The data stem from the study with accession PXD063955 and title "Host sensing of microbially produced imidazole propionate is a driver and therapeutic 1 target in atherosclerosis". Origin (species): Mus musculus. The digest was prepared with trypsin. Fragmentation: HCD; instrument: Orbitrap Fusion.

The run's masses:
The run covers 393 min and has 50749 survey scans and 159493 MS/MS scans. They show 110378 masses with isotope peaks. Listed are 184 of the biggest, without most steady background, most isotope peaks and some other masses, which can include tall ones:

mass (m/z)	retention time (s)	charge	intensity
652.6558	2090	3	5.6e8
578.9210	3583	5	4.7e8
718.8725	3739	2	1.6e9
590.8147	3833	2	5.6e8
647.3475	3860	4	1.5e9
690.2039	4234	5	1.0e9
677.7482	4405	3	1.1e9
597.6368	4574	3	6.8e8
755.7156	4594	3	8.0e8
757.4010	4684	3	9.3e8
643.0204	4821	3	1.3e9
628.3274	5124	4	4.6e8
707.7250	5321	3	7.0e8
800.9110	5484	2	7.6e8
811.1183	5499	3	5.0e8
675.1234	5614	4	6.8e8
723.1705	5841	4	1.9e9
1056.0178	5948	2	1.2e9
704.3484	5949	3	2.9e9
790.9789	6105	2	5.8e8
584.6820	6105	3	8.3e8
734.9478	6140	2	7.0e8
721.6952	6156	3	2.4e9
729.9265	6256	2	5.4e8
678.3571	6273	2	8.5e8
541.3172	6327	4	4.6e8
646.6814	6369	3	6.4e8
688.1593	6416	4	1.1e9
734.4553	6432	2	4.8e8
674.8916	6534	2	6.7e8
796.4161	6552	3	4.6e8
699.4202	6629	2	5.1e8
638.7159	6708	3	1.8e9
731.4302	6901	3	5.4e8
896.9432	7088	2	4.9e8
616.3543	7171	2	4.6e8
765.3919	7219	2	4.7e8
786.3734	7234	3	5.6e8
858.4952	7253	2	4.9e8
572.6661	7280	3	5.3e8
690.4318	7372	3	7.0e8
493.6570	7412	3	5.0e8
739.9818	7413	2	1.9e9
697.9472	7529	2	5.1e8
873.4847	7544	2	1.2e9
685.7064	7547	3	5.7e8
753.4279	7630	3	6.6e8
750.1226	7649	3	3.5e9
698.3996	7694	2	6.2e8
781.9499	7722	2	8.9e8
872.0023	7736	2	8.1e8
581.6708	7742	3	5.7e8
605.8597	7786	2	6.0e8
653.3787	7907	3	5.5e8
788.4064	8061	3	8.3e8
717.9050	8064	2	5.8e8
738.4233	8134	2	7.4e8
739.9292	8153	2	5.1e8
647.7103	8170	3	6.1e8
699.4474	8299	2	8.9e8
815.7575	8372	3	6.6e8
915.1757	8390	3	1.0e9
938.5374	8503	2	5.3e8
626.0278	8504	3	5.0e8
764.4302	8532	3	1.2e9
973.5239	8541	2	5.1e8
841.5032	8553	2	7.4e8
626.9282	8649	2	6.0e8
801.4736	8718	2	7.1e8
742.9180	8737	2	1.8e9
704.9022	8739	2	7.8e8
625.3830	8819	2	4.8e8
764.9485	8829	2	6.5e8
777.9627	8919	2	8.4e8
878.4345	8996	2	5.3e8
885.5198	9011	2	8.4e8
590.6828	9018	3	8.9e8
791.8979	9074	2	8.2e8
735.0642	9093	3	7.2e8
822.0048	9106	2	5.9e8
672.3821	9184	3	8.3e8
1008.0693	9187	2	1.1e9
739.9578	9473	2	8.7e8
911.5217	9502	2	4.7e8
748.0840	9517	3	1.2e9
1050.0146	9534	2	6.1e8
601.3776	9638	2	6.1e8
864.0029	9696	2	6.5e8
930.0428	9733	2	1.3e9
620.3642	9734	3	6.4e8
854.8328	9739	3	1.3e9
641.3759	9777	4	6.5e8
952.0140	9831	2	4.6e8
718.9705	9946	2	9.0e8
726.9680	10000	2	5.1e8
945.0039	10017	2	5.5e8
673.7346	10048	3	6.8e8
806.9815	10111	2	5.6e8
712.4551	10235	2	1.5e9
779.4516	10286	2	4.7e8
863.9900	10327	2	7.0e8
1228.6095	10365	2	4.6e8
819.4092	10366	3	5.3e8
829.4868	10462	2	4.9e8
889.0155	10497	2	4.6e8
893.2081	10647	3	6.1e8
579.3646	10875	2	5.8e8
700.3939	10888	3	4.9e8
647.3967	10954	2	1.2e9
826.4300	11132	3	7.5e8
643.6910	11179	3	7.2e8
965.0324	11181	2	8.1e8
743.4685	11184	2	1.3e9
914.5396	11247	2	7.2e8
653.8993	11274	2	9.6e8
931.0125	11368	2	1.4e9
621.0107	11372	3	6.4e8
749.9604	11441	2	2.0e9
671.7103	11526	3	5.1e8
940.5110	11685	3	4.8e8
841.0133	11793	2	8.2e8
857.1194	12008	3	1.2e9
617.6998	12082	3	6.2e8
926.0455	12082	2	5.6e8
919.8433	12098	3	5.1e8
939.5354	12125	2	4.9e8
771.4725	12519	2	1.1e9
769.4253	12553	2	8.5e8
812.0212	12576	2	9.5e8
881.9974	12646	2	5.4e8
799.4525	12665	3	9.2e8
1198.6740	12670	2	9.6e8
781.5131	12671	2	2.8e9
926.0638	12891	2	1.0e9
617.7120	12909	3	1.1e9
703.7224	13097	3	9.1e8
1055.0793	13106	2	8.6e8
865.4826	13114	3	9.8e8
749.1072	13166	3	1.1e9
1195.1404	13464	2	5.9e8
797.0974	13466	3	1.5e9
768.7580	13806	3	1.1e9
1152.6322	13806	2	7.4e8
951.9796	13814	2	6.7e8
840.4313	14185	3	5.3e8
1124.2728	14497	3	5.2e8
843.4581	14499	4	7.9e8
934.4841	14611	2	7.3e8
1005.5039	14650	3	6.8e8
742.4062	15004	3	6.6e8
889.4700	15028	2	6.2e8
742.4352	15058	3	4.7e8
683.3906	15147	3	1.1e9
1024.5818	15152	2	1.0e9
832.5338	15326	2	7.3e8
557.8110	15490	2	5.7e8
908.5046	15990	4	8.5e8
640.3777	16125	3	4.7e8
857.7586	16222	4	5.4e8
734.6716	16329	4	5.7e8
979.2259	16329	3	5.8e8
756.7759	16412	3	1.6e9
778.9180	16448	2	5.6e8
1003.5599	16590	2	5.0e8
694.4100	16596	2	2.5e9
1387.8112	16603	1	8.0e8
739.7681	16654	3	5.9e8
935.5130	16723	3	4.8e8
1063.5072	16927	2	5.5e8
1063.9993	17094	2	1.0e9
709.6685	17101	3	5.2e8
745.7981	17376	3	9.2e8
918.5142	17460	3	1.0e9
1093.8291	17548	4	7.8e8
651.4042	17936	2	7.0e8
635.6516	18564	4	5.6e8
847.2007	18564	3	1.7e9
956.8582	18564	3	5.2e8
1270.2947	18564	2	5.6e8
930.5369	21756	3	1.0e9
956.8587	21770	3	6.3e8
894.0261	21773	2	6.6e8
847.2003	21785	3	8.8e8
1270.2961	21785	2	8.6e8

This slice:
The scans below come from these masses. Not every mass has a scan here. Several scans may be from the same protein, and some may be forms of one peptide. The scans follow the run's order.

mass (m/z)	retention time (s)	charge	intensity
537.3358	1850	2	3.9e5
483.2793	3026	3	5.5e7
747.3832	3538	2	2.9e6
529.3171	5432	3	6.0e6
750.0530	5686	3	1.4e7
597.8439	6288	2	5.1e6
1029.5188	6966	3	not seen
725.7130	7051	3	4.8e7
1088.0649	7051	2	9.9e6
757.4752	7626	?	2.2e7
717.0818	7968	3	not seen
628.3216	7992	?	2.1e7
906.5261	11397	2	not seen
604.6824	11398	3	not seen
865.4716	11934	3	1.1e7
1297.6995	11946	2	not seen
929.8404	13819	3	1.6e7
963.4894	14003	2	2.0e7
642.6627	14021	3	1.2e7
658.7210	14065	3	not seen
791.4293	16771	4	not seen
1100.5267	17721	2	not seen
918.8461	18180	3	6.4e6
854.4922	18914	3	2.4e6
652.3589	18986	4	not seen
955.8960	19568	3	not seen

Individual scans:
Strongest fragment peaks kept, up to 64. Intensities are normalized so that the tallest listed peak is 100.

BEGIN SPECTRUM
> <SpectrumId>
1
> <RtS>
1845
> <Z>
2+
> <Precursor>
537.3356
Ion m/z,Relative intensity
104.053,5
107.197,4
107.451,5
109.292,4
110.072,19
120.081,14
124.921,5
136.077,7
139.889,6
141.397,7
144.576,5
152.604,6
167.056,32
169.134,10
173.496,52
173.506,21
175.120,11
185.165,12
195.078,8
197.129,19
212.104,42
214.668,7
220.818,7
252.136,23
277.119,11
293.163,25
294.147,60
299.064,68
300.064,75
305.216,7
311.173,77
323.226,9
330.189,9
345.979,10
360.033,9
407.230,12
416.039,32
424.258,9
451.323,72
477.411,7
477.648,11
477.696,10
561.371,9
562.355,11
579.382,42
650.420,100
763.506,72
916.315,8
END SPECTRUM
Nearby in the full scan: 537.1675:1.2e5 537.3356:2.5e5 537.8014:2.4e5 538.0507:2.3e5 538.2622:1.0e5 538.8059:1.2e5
Ions assigned: -
Ranking: unidentified

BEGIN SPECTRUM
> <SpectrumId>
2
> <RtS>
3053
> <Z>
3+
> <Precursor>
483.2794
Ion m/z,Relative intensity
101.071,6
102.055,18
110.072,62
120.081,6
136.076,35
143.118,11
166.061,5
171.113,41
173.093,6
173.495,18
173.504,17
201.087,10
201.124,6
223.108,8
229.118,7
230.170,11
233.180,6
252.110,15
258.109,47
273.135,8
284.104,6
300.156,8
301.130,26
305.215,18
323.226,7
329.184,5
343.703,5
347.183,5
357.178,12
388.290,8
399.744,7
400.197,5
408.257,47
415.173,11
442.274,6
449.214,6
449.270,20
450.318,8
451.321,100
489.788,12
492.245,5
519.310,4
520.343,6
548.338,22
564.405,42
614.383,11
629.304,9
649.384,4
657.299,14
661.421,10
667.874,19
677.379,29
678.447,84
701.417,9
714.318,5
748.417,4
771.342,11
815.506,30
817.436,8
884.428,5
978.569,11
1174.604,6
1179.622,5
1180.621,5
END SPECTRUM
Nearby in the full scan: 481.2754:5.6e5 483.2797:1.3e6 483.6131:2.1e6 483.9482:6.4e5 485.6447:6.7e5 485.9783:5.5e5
Ions assigned: -
Ranking: not identified

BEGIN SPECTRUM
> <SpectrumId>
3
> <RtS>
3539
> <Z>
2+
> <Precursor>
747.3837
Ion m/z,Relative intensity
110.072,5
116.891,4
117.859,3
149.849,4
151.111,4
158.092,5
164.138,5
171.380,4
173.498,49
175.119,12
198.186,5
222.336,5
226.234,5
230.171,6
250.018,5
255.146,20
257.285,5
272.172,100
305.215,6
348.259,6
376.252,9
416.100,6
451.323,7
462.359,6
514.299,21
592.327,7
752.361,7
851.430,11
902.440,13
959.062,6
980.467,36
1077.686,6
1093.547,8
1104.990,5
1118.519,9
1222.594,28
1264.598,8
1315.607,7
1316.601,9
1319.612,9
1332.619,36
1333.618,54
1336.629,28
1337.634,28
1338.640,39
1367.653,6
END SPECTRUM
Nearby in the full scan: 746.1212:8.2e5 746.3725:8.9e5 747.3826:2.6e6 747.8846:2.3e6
Ions assigned:
ion	m/z
y1	175.119
y2	272.172
y4	514.299
y7	902.440
y9	1118.519
b1	376.252
b3	592.327
b4	752.361
b5	851.430
b6	980.467
b7	1093.547
b8	1222.594
y1-NH3	158.092
y2-NH3	255.146
a1	348.259
whole tag	305.215
Ranking:
1) (tmtpro)-ASEC(cam)VEIEPR (very high, 99%)
Protein: E3 ubiquitin-protein ligase RAD18 (Rad18, Q9QXK2)

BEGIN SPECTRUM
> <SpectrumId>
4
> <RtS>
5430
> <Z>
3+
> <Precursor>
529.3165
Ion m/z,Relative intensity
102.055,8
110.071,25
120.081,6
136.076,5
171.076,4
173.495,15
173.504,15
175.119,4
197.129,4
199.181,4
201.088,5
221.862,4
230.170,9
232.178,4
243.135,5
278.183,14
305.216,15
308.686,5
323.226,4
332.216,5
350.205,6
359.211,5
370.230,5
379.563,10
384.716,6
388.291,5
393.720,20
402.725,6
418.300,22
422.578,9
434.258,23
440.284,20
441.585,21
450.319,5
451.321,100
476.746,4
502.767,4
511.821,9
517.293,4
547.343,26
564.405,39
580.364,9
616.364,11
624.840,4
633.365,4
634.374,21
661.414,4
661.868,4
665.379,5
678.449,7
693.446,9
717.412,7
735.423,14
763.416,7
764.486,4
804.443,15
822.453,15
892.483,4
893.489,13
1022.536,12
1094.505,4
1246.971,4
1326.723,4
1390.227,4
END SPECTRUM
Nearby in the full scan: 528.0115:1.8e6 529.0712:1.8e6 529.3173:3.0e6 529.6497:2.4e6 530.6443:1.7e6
Ions assigned:
ion	m/z
y1	451.321
y2	564.405
y3	693.446
y4	764.486
b1	434.258
b2	547.343
b3	634.374
b4	735.423
b5	822.453
b6	893.489
b7	1022.536
b3-H2O	616.364
b4-H2O	717.412
b5-H2O	804.443
int(AE)	201.088
int(EI)	243.135
E immonium	102.055
whole tag	305.216
Ranking:
1) (tmtpro)-ELSTSAEIK(tmtpro) (very high, 99%)
Protein: E3 ubiquitin-protein ligase RAD18 (Rad18, Q9QXK2)

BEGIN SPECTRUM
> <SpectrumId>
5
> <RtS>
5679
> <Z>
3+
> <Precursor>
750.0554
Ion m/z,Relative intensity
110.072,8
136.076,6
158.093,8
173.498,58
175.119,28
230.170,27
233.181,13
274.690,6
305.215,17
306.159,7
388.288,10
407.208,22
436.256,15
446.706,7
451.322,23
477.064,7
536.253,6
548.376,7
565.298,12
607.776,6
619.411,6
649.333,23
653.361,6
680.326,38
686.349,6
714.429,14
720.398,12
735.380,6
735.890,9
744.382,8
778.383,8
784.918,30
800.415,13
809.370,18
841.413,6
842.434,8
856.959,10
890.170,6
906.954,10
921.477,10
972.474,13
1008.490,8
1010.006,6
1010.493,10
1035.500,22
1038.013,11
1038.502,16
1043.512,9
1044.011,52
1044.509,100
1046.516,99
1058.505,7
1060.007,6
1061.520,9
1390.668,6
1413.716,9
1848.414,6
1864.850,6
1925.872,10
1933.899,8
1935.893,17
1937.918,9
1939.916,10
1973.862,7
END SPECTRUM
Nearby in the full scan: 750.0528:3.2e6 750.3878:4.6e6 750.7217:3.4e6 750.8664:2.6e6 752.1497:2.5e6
Ions assigned:
ion	m/z
y1	175.119
y2	306.159
y3	407.208
y4	536.253
y5	649.333
y6	778.383
y9^2	720.398
y10^2	784.918
y11^2	842.434
y12^2	906.954
b1	436.256
b2	565.298
b3	680.326
b4	809.370
b7^2	735.890
b8^2	800.415
b9^2	856.959
b10^2	921.477
y1-NH3	158.093
prec-NH3^3	744.382
whole tag	305.215
Ranking:
1) (tmtpro)-MEDETQK(tmtpro)ELETMR (very high, 99%)
Protein: Phosphatidylinositol transfer protein beta isoform (Pitpnb, P53811)

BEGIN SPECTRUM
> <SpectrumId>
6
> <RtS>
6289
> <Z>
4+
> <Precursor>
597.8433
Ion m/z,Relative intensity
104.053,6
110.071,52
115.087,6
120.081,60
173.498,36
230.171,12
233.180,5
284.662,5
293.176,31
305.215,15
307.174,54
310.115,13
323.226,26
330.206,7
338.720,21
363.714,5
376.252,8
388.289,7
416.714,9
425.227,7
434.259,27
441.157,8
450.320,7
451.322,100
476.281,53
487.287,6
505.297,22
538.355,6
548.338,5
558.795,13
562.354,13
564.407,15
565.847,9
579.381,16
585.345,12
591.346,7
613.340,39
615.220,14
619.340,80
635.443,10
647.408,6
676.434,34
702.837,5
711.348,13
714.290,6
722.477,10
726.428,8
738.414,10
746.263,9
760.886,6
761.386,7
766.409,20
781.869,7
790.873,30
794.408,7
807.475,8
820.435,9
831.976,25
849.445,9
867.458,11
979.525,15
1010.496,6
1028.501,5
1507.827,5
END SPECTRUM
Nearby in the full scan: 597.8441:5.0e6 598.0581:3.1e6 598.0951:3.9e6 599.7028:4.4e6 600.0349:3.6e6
Ions assigned: -
Ranking: unassigned

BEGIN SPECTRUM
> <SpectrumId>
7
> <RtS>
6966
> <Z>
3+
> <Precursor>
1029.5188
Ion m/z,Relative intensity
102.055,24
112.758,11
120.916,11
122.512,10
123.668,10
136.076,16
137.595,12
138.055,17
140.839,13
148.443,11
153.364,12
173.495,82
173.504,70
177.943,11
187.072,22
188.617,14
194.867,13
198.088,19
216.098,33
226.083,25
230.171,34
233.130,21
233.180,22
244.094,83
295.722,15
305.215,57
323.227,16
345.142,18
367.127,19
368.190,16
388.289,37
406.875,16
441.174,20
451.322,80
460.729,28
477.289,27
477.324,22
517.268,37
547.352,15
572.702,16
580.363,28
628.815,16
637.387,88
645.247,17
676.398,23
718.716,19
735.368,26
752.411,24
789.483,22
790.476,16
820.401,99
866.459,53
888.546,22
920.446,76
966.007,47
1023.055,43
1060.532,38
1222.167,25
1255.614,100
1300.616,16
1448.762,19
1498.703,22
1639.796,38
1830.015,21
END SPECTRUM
Ions assigned:
ion	m/z
y1	451.322
y2	580.363
y3	637.387
y4	752.411
y5	866.459
y8	1255.614
y10	1498.703
y11^2	966.007
b2	244.094
b3	345.142
b7	645.247
b2-H2O	226.083
b5-H2O	441.174
a2	216.098
int(K(tmtpro)NE)	676.398
int(LK(tmtpro)NE)	789.483
E immonium	102.055
Y immonium	136.076
whole tag	305.215
Ranking:
1) NETGGGEGIEVLK(tmtpro)NEPYENDGEK(tmtpro) (very high, 99%)
Protein: Phosphatidylinositol transfer protein beta isoform (Pitpnb, P53811)

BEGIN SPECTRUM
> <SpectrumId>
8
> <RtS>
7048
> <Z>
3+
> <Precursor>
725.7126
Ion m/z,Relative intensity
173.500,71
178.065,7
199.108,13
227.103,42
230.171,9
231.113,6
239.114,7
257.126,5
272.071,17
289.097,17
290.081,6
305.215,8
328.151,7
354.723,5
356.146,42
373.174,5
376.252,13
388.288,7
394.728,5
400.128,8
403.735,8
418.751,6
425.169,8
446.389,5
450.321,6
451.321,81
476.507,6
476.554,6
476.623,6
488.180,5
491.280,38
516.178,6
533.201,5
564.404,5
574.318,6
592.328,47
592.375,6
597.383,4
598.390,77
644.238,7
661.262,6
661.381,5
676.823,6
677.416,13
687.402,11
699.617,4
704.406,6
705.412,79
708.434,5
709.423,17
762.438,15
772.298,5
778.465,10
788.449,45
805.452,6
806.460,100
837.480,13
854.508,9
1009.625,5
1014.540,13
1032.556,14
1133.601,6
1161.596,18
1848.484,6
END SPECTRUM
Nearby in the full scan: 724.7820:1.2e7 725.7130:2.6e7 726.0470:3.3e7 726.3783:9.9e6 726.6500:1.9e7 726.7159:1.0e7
Ions assigned:
ion	m/z
y1	451.321
y2	598.390
y4	854.508
y5	1014.540
b1	376.252
b2	491.280
b3	592.328
b4	705.412
b5	806.460
b7	1032.556
b8	1161.596
y3-H2O	708.434
y3-NH3	709.423
y4-NH3	837.480
y8-NH3^2	676.823
b3-H2O	574.318
b4-H2O	687.402
b5-H2O	788.449
a4	677.416
a5	778.465
a8	1133.601
int(TP)	199.108
int(PE)	227.103
int(QQ)	257.126
int(EC(cam)-H2O)	272.071
int(C(cam)Q)	289.097
int(EC(cam))	290.081
int(TPE)	328.151
int(PEE)	356.146
int(PEEC(cam))	516.178
int(PEEC(cam)Q)	644.238
int(PEEC(cam)QQ)	772.298
whole tag	305.215
Ranking:
1) (tmtpro)-ADTLTPEEC(cam)QQFK(tmtpro) (very high, 99%)
Protein: Septin-7 (Septin7, O55131)

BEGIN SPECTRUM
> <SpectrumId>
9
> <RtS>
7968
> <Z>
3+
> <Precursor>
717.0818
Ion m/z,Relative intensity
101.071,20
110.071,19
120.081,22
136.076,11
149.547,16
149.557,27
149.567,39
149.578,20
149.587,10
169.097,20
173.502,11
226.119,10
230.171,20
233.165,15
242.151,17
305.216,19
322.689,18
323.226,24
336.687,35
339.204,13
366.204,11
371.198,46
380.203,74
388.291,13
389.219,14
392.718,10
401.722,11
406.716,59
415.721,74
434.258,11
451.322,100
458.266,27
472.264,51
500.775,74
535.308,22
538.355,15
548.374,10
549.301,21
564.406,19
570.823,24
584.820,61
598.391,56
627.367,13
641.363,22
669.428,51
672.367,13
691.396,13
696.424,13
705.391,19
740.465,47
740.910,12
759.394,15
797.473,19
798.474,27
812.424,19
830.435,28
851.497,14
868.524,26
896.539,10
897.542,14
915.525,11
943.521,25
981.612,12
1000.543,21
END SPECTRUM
Ions assigned:
ion	m/z
y1	451.322
y2	598.391
y3	669.428
y4	740.465
y5	868.524
y6	981.612
b1	434.258
b2	535.308
b3	672.367
b3^2	336.687
b4	759.394
b4^2	380.203
b5	830.435
b5^2	415.721
b6	943.521
b6^2	472.264
b7	1000.543
b7^2	500.775
b8^2	549.301
b9^2	584.820
b10^2	641.363
b11^2	705.391
b12^2	740.910
y5-NH3	851.497
b4-H2O^2	371.198
b5-H2O	812.424
b5-H2O^2	406.716
a6	915.525
int(PA)	169.097
int(GPA)	226.119
int(LQ)	242.151
int(ALGP)	339.204
Q immonium	101.071
H immonium	110.071
F immonium	120.081
whole tag	305.216
Ranking:
1) (tmtpro)-ETHSALGPALQAAFK(tmtpro) (very high, 99%)
Protein: SEC24 homolog B, COPII coat complex component (Sec24b, Q80ZX0)

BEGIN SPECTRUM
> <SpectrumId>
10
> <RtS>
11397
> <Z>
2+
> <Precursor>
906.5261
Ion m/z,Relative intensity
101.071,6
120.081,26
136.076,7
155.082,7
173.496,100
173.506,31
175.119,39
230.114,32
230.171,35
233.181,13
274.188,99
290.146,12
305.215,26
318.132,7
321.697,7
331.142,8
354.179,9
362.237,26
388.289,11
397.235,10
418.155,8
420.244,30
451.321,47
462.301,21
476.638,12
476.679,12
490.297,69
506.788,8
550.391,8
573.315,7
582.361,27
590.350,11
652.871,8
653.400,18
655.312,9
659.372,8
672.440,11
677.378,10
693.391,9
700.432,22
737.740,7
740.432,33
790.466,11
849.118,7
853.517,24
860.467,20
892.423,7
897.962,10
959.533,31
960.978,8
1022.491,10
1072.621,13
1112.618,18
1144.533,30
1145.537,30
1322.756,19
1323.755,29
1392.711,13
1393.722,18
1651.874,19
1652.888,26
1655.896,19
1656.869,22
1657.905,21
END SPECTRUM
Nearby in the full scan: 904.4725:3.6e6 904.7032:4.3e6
Ions assigned:
ion	m/z
y1	451.321
y2	582.361
y3	653.400
y4	740.432
y5	853.517
y7	1112.618
y9	1322.756
b1	362.237
b2	490.297
b4	700.432
b5	860.467
b6	959.533
b7	1072.621
y9-H2O^2	652.871
a2	462.301
a4	672.440
Q immonium	101.071
whole tag	305.215
y9 iso1	1323.755
Ranking:
1) (tmtpro)-GQPLC(cam)VLSAMK(tmtpro) (very high, 99%)
Protein: Pyruvate carboxylase, mitochondrial (Pc, Q05920)

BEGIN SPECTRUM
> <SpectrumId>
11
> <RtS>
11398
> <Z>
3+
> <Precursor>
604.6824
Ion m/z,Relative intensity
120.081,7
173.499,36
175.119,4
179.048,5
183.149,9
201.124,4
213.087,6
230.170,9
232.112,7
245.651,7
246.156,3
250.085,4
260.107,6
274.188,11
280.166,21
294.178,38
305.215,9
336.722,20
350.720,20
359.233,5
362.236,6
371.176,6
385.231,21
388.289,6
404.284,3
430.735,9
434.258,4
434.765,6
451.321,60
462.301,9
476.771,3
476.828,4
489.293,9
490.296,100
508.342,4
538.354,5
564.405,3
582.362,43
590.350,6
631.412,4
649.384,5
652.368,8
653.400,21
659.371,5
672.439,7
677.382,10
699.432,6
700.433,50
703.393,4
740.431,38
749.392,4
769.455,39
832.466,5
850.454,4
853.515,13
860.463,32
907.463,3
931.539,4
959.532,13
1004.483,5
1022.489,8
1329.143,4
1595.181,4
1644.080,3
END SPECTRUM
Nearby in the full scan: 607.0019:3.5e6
Same neutral mass as scan 10, in a different charge state and at about the same time. Recurring here: scan 10's b4, b5, b6, y1, y2, y3, y4 and y5.
Ions assigned:
ion	m/z
y1	451.321
y2	582.362
y3	653.400
y4	740.431
y5	853.515
b1	362.236
b2	490.296
b4	700.433
b5	860.463
b6	959.532
a2	462.301
a4	672.439
a5	832.466
a6	931.539
int(LS)	201.124
int(C(cam)V-CO)	232.112
int(C(cam)V)	260.107
int(PLC(cam))	371.176
whole tag	305.215
Ranking:
1) (tmtpro)-GQPLC(cam)VLSAMK(tmtpro) (very high, 99%)
Protein: Pyruvate carboxylase, mitochondrial (Pc, Q05920)

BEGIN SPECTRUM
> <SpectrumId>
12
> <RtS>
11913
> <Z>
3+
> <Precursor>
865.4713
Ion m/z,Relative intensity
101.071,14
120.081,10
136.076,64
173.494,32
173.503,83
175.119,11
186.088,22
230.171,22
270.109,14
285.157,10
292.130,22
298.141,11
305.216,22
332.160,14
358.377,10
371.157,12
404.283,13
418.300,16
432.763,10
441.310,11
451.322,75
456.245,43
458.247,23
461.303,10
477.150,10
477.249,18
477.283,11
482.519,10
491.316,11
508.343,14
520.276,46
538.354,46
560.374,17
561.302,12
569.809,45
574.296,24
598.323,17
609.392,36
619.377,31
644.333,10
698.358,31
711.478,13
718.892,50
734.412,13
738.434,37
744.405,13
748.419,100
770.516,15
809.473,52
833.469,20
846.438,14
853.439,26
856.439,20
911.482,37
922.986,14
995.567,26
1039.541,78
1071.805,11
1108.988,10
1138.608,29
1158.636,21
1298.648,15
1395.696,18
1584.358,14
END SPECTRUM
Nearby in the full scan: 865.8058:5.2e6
Ions assigned:
ion	m/z
y1	451.322
y2	538.354
y3	609.392
y4	738.434
y5	809.473
y7	995.567
y8	1158.636
b2	491.316
b3	619.377
b4	748.419
b5	911.482
b6	1039.541
b7	1138.608
y13-H2O^2	833.469
int(GQ)	186.088
int(QVG)	285.157
int(YQ)	292.130
Q immonium	101.071
Y immonium	136.076
whole tag	305.216
Ranking:
1) (tmtpro)-SVQEYQVGQLYSVAEASK(tmtpro) (very high, 99%)
Protein: Phosphatidylinositol transfer protein beta isoform (Pitpnb, P53811)

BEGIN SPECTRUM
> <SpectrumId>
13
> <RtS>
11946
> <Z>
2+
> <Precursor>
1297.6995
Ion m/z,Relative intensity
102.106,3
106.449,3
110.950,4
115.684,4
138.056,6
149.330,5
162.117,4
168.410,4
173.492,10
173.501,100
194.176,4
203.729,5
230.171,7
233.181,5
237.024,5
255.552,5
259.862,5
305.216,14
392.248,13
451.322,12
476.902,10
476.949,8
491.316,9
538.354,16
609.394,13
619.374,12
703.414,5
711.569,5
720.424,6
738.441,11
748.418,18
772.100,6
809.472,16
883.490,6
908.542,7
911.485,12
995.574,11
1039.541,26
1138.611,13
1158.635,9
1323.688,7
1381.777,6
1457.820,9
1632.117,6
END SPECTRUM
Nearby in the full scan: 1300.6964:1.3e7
Same neutral mass as scan 12, in a different charge state. The peaks in common include that scan's b7, y1, y2, y3, y4, y5, y7 and y8.
Ions assigned:
ion	m/z
y1	451.322
y2	538.354
y3	609.394
y4	738.441
y5	809.472
y6	908.542
y7	995.574
y8	1158.635
b1	392.248
b2	491.316
b3	619.374
b4	748.418
b5	911.485
b6	1039.541
b7	1138.611
b9	1323.688
y4-H2O	720.424
y10-H2O	1381.777
a5	883.490
whole tag	305.216
Ranking:
1) (tmtpro)-SVQEYQVGQLYSVAEASK(tmtpro) (very high, 99%)
Protein: Phosphatidylinositol transfer protein beta isoform (Pitpnb, P53811)

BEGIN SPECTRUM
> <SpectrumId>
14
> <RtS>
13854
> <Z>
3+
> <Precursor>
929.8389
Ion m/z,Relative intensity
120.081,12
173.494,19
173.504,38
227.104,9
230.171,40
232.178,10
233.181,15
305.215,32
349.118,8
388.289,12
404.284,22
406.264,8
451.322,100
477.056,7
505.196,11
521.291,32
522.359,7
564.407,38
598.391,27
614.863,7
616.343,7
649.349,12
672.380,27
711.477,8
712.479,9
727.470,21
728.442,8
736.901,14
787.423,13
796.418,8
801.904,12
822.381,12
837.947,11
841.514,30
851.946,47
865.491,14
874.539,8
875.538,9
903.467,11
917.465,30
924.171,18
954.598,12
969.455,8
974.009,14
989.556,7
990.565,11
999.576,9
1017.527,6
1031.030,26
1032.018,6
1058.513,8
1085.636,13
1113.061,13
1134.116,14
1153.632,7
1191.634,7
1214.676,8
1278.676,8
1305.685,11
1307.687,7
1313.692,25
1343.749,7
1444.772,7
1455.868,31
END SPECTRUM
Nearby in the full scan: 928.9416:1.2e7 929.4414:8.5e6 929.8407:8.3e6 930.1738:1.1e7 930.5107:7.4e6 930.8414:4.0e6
Ions assigned:
ion	m/z
y1	451.322
y4	841.514
y6	1085.636
y7	1214.676
y8	1343.749
y8^2	672.380
b6	990.565
b10	1444.772
b11^2	787.423
b12^2	851.946
b14^2	974.009
b9-NH3	1313.692
prec-NH3^3	924.171
F immonium	120.081
whole tag	305.215
Ranking:
1) (tmtpro)-IRETGERPSNEEIMRFSK(tmtpro) (high, 90%)
Protein: Mitochondrial proton/calcium exchanger protein (Letm1, Q9Z2I0)

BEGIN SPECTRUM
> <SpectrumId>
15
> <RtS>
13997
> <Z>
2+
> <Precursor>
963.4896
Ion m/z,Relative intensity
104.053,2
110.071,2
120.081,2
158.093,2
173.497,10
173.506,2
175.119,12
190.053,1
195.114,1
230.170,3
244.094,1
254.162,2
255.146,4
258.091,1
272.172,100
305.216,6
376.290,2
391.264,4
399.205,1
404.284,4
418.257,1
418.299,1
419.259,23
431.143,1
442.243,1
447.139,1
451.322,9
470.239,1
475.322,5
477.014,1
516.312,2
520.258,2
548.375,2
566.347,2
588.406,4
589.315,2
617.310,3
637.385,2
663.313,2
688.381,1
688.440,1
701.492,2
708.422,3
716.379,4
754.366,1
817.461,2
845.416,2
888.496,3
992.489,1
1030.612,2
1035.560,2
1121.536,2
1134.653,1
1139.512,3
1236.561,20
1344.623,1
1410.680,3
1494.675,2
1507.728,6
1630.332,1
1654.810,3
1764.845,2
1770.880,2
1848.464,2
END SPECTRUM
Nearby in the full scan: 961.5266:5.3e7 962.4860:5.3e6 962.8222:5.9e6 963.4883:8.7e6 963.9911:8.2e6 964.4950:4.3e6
Ions assigned:
ion	m/z
y1	175.119
y2	272.172
y5	663.313
y12	1410.680
y13	1507.728
y13^2	754.366
b1	419.259
b2	516.312
b5	817.461
b6	888.496
b7	1035.560
b12	1654.810
y1-NH3	158.093
y2-H2O	254.162
y2-NH3	255.146
a1	391.264
int(PP)	195.114
int(PPGF)	399.205
int(PPGFA)	470.239
int(PGFAF)	520.258
int(PPGFAF)	617.310
F immonium	120.081
whole tag	305.216
Ranking:
1) (tmtpro)-NPPGFAFVEFEDPR (very high, 99%)
Protein: Serine/arginine-rich splicing factor 3 (Srsf3, P84104) (or a close relative)

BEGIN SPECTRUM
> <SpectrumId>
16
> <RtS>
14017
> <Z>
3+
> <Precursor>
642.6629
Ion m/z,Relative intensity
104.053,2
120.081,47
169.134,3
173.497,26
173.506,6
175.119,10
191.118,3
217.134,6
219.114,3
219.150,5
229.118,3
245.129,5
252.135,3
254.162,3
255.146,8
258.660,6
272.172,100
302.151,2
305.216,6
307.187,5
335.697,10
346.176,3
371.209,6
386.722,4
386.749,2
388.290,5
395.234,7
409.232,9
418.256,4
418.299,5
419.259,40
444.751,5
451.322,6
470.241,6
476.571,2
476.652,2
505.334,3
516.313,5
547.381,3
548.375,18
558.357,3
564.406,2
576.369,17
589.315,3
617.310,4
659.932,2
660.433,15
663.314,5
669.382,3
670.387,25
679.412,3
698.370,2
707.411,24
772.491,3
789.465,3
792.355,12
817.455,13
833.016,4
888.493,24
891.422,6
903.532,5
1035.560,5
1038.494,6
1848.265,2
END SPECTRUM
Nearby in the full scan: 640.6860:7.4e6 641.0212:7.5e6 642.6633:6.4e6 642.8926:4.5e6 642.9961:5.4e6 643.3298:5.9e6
The same neutral mass as scan 15, in a different charge state and at about the same time. Shared peaks include that scan's b1, b2, b5, b6, b7, y1, y2 and y5.
Ions assigned:
ion	m/z
y1	175.119
y2	272.172
y5	663.314
y6	792.355
y7	891.422
y8	1038.494
b1	419.259
b2	516.313
b4	670.387
b5	817.455
b6	888.493
b7	1035.560
y2-H2O	254.162
y2-NH3	255.146
a5	789.465
int(FA-CO)	191.118
int(FA)	219.114
int(VE)	229.118
int(PPG)	252.135
int(PGF)	302.151
int(PPGFA)	470.241
int(PPGFAF)	617.310
F immonium	120.081
whole tag	305.216
Ranking:
1) (tmtpro)-NPPGFAFVEFEDPR (very high, 99%)
Protein: Serine/arginine-rich splicing factor 3 (Srsf3, P84104) (or a close relative)

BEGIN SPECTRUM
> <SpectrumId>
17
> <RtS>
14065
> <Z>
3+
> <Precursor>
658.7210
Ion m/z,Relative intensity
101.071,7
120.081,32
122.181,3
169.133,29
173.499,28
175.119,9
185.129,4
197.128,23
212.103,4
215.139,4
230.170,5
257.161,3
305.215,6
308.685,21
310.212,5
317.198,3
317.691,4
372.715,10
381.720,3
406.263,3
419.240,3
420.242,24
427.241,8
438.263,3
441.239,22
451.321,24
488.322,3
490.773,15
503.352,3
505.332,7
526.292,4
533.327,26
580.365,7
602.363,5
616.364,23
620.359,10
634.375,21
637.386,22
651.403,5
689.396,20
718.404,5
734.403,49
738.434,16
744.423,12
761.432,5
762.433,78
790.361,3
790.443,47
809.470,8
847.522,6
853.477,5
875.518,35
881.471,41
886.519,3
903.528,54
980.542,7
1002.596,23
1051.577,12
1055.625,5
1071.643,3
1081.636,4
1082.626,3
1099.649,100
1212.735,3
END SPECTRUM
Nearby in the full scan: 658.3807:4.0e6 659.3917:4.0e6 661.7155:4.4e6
Ions assigned:
ion	m/z
y1	175.119
y4	488.322
y5	602.363
y6	689.396
y7	790.443
y8	903.528
y9	1002.596
y10	1099.649
y11	1212.735
b1	420.242
b2	533.327
b3	634.375
b4	762.433
b5	875.518
b7	1071.643
y2-NH3	257.161
y10-H2O	1081.636
y10-NH3	1082.626
b3-H2O	616.364
b4-H2O	744.423
a2	505.332
a5	847.522
int(PV-CO)	169.133
int(PV)	197.128
int(LT)	215.139
int(LPV)	310.212
Q immonium	101.071
whole tag	305.215
Ranking:
1) (tmtpro)-DLTQLPVITSNTIVR (very high, 99%)
Protein: SEC24 homolog B, COPII coat complex component (Sec24b, Q80ZX0)
Probably co-isolated: (tmtpro)-TVDNFVALATGEK(tmtpro), 3+, precursor 658.38. Ions: y1 451.321, y2 580.365, b3 620.359, y3 637.386, b4 734.403, y4 738.434, y5 809.470, b5 881.471, b6 980.542, b7 1051.577

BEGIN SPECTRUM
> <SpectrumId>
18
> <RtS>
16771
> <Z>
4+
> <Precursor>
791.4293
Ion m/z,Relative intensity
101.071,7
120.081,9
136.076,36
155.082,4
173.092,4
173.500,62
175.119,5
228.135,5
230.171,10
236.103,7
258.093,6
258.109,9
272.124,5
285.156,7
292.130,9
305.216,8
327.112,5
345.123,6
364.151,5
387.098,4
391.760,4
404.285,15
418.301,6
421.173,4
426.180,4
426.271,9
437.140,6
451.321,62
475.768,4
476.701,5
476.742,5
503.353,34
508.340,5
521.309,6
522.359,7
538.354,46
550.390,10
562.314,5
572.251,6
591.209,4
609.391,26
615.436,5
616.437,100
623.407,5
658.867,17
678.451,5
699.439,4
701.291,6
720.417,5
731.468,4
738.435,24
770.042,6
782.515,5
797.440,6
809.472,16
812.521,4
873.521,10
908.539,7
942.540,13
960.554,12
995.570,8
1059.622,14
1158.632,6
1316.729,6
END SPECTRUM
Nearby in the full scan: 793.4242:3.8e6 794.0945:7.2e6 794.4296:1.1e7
Compared with scan 12, this peptide measures about 568.30 Da heavier. Recurring here: that scan's y1, y2, y3, y4, y5, y7 and y8. Shifted by that mass: that scan's b2 to 1059.622 (b7 here), b4 to 1316.729 (b9 here).
Ions assigned:
ion	m/z
y1	451.321
y2	538.354
y3	609.391
y4	738.435
y5	809.472
y6	908.539
y7	995.570
y8	1158.632
b1	404.285
b2	503.353
b3	616.437
b5	873.521
b6	960.554
b7	1059.622
b9	1316.729
y4-H2O	720.417
b6-H2O	942.540
int(VQ)	228.135
int(PC(cam))	258.093
int(QE)	258.109
int(AEA)	272.124
int(QVG)	285.156
int(YQ)	292.130
int(PC(cam)S-H2O)	327.112
int(PC(cam)S)	345.123
int(QEY)	421.173
int(PC(cam)SVQ)	572.251
int(PC(cam)SVQE)	701.291
Q immonium	101.071
Y immonium	136.076
whole tag	305.216
Ranking:
1) (tmtpro)-VVLPC(cam)SVQEYQVGQLYSVAEASK(tmtpro) (very high, 99%)
Protein: Phosphatidylinositol transfer protein beta isoform (Pitpnb, P53811)

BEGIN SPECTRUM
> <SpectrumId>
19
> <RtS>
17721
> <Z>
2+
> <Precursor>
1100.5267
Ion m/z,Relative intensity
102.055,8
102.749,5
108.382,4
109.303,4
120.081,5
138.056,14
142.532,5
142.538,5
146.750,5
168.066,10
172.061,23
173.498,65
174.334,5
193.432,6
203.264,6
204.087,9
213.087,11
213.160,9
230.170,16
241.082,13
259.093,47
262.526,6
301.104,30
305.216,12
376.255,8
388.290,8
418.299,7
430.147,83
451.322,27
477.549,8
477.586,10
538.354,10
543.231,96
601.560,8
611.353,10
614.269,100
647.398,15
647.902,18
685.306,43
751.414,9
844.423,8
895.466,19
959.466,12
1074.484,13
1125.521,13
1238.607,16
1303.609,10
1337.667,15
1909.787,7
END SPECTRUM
Ions assigned: -
Ranking: no peptide assigned

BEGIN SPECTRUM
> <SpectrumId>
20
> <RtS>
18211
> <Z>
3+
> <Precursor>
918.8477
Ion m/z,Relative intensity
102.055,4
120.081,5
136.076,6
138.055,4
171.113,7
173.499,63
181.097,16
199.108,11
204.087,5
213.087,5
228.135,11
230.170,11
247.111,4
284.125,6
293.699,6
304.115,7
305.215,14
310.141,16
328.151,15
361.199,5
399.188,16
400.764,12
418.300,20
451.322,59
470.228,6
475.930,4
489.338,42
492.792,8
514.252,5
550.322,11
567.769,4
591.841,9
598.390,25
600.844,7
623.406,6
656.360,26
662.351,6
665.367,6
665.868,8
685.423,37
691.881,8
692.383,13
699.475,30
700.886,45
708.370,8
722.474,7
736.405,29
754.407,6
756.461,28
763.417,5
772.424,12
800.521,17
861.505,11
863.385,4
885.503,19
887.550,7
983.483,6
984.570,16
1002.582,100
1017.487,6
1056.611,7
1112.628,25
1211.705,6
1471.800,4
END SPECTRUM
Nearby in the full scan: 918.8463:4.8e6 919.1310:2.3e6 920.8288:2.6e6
Ions assigned: -
Ranking: none found
A peptide near this m/z would explain some peaks: (tmtpro)-LAPITSDPTEAAAVGAVEASFK(tmtpro), 3+, precursor 918.51. Ions: y1 451.322, b2 489.338, y2 598.390, y3 685.423, b4 699.475, y4 756.461, b5 800.521, y5 885.503, b6 887.550, y6 984.570, b7 1002.582, y8 1112.628, b12 1471.800

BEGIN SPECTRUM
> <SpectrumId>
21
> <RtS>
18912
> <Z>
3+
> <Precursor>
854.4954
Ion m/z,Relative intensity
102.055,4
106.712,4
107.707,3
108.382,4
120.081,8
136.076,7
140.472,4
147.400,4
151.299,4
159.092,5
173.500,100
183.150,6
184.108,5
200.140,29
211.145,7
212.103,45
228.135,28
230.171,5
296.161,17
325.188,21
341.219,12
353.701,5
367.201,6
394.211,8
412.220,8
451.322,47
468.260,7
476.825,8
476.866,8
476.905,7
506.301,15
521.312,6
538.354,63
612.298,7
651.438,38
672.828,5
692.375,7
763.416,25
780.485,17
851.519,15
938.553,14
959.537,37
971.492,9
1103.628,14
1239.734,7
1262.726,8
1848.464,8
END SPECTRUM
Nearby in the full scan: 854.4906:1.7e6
Ions assigned:
ion	m/z
y1	451.322
y2	538.354
y3	651.438
y4	780.485
y5	851.519
y6	938.553
y9	1262.726
b2	228.135
b3	341.219
b10	1103.628
a2	200.140
int(LP-CO)	183.150
int(PN-CO)	184.108
int(LP)	211.145
int(PN)	212.103
int(PPT)	296.161
int(PNL)	325.188
int(PNLS)	412.220
int(PIWA)	468.260
int(PPTPI)	506.301
int(PVPNL)	521.312
int(PNLSAE)	612.298
int(PPTPIW)	692.375
E immonium	102.055
W immonium	159.092
Ranking:
1) NILPPTPIWAPVPNLSAELSK(tmtpro) (very high, 99%)
Protein: SEC24 homolog B, COPII coat complex component (Sec24b, Q80ZX0)

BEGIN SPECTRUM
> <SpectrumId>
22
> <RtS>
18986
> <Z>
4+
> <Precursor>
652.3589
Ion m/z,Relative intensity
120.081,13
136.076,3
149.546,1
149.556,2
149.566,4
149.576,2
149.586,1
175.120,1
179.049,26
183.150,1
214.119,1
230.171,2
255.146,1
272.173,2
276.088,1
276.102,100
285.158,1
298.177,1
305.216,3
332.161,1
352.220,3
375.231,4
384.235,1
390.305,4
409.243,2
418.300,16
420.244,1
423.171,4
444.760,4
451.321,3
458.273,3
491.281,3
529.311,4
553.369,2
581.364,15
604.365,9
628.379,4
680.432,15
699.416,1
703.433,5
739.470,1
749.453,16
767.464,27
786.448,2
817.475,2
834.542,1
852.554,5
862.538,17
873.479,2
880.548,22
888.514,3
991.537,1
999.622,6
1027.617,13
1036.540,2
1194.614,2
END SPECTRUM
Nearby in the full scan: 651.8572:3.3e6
Ions assigned:
ion	m/z
y1	175.120
y2	272.173
y4	458.273
y5	529.311
y6	628.379
y7	699.416
y8	786.448
y9	873.479
y10	1036.540
y12	1194.614
b1	420.244
b2	491.281
b3	604.365
b4	703.433
b5	817.475
b6	888.514
y2-NH3	255.146
Y immonium	136.076
whole tag	305.216
Ranking:
1) (tmtpro)-DALVNAVVDPLSAYSSAVASVPR isolated at M+1 (high, 90%)
Protein: SEC24 homolog B, COPII coat complex component (Sec24b, Q80ZX0)

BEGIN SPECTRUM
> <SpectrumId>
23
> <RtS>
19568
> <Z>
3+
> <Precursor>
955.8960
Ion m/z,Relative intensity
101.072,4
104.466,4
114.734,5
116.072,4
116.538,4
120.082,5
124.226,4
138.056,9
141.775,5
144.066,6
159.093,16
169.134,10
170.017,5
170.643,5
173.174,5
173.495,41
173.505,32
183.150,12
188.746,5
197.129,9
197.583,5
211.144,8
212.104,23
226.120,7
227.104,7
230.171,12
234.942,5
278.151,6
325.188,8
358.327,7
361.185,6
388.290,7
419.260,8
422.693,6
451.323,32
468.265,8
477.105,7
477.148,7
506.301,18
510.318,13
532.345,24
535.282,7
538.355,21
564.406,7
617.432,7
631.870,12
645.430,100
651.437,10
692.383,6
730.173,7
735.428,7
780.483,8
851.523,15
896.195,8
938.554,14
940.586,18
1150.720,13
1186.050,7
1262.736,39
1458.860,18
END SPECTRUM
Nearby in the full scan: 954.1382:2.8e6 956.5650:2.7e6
Against scan 21, this peptide measures about 304.20 Da heavier. The peaks in common include scan 21's y1, y2, y3, y4, y5, y6 and y9. Moved by the same mass: that scan's b2 to 532.345, b3 to 645.430.
Ions assigned:
ion	m/z
y1	451.323
y2	538.355
y3	651.437
y4	780.483
y5	851.523
y6	938.554
y9	1262.736
y9^2	631.870
y11	1458.860
b1	419.260
b2	532.345
b3	645.430
b6	940.586
b8	1150.720
a3	617.432
int(PV-CO)	169.134
int(LP-CO)	183.150
int(PV)	197.129
int(LP)	211.144
int(PN)	212.104
int(PNL)	325.188
int(PIWA)	468.265
int(PPTPI)	506.301
int(PPTPIW)	692.383
W immonium	159.093
Ranking:
1) (tmtpro)-NILPPTPIWAPVPNLSAELSK(tmtpro) (very high, 99%)
Protein: SEC24 homolog B, COPII coat complex component (Sec24b, Q80ZX0)

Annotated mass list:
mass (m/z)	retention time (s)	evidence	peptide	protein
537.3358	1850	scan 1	no label	-
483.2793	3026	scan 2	no label	-
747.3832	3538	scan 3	(tmtpro)-ASEC(cam)VEIEPR	Rad18
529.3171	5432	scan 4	(tmtpro)-ELSTSAEIK(tmtpro)	Rad18
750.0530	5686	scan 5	(tmtpro)-MEDETQK(tmtpro)ELETMR	Pitpnb
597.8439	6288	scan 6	no label	-
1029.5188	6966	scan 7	NETGGGEGIEVLK(tmtpro)NEPYENDGEK(tmtpro)	Pitpnb
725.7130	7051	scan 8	(tmtpro)-ADTLTPEEC(cam)QQFK(tmtpro)	Septin7
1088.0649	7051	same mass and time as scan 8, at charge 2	(tmtpro)-ADTLTPEEC(cam)QQFK(tmtpro)	Septin7
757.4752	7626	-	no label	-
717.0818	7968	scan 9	(tmtpro)-ETHSALGPALQAAFK(tmtpro)	Sec24b
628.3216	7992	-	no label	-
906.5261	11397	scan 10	(tmtpro)-GQPLC(cam)VLSAMK(tmtpro)	Pc
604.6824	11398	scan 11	(tmtpro)-GQPLC(cam)VLSAMK(tmtpro)	Pc
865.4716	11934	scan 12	(tmtpro)-SVQEYQVGQLYSVAEASK(tmtpro)	Pitpnb
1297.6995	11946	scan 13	(tmtpro)-SVQEYQVGQLYSVAEASK(tmtpro)	Pitpnb
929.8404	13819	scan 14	(tmtpro)-IRETGERPSNEEIMRFSK(tmtpro)	Letm1
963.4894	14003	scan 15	(tmtpro)-NPPGFAFVEFEDPR	Srsf3 (or a close relative)
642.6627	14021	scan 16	(tmtpro)-NPPGFAFVEFEDPR	Srsf3 (or a close relative)
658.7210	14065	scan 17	(tmtpro)-DLTQLPVITSNTIVR	Sec24b
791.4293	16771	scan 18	(tmtpro)-VVLPC(cam)SVQEYQVGQLYSVAEASK(tmtpro)	Pitpnb
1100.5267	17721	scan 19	no label	-
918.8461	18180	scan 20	no label	-
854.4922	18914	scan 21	NILPPTPIWAPVPNLSAELSK(tmtpro)	Sec24b
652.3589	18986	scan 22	(tmtpro)-DALVNAVVDPLSAYSSAVASVPR isolated at M+1	Sec24b
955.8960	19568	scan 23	(tmtpro)-NILPPTPIWAPVPNLSAELSK(tmtpro)	Sec24b

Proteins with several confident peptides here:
- Scans 3 and 4: 2 peptides of E3 ubiquitin-protein ligase RAD18 (Rad18, Q9QXK2). These scans cover residues 162-170 and 494-503 of its 509 residues.
- Scans 5, 7, 12, 13 and 18: 4 peptides of Phosphatidylinositol transfer protein beta isoform (Pitpnb, P53811). These scans cover residues 9-54 and 246-258 of its 271 residues.
- Scans 9, 17, 21, 22 and 23: 4 peptides of SEC24 homolog B, COPII coat complex component (Sec24b, Q80ZX0). These scans cover residues 515-535, 573-587, 768-782 and 1023-1045 of its 1251 residues.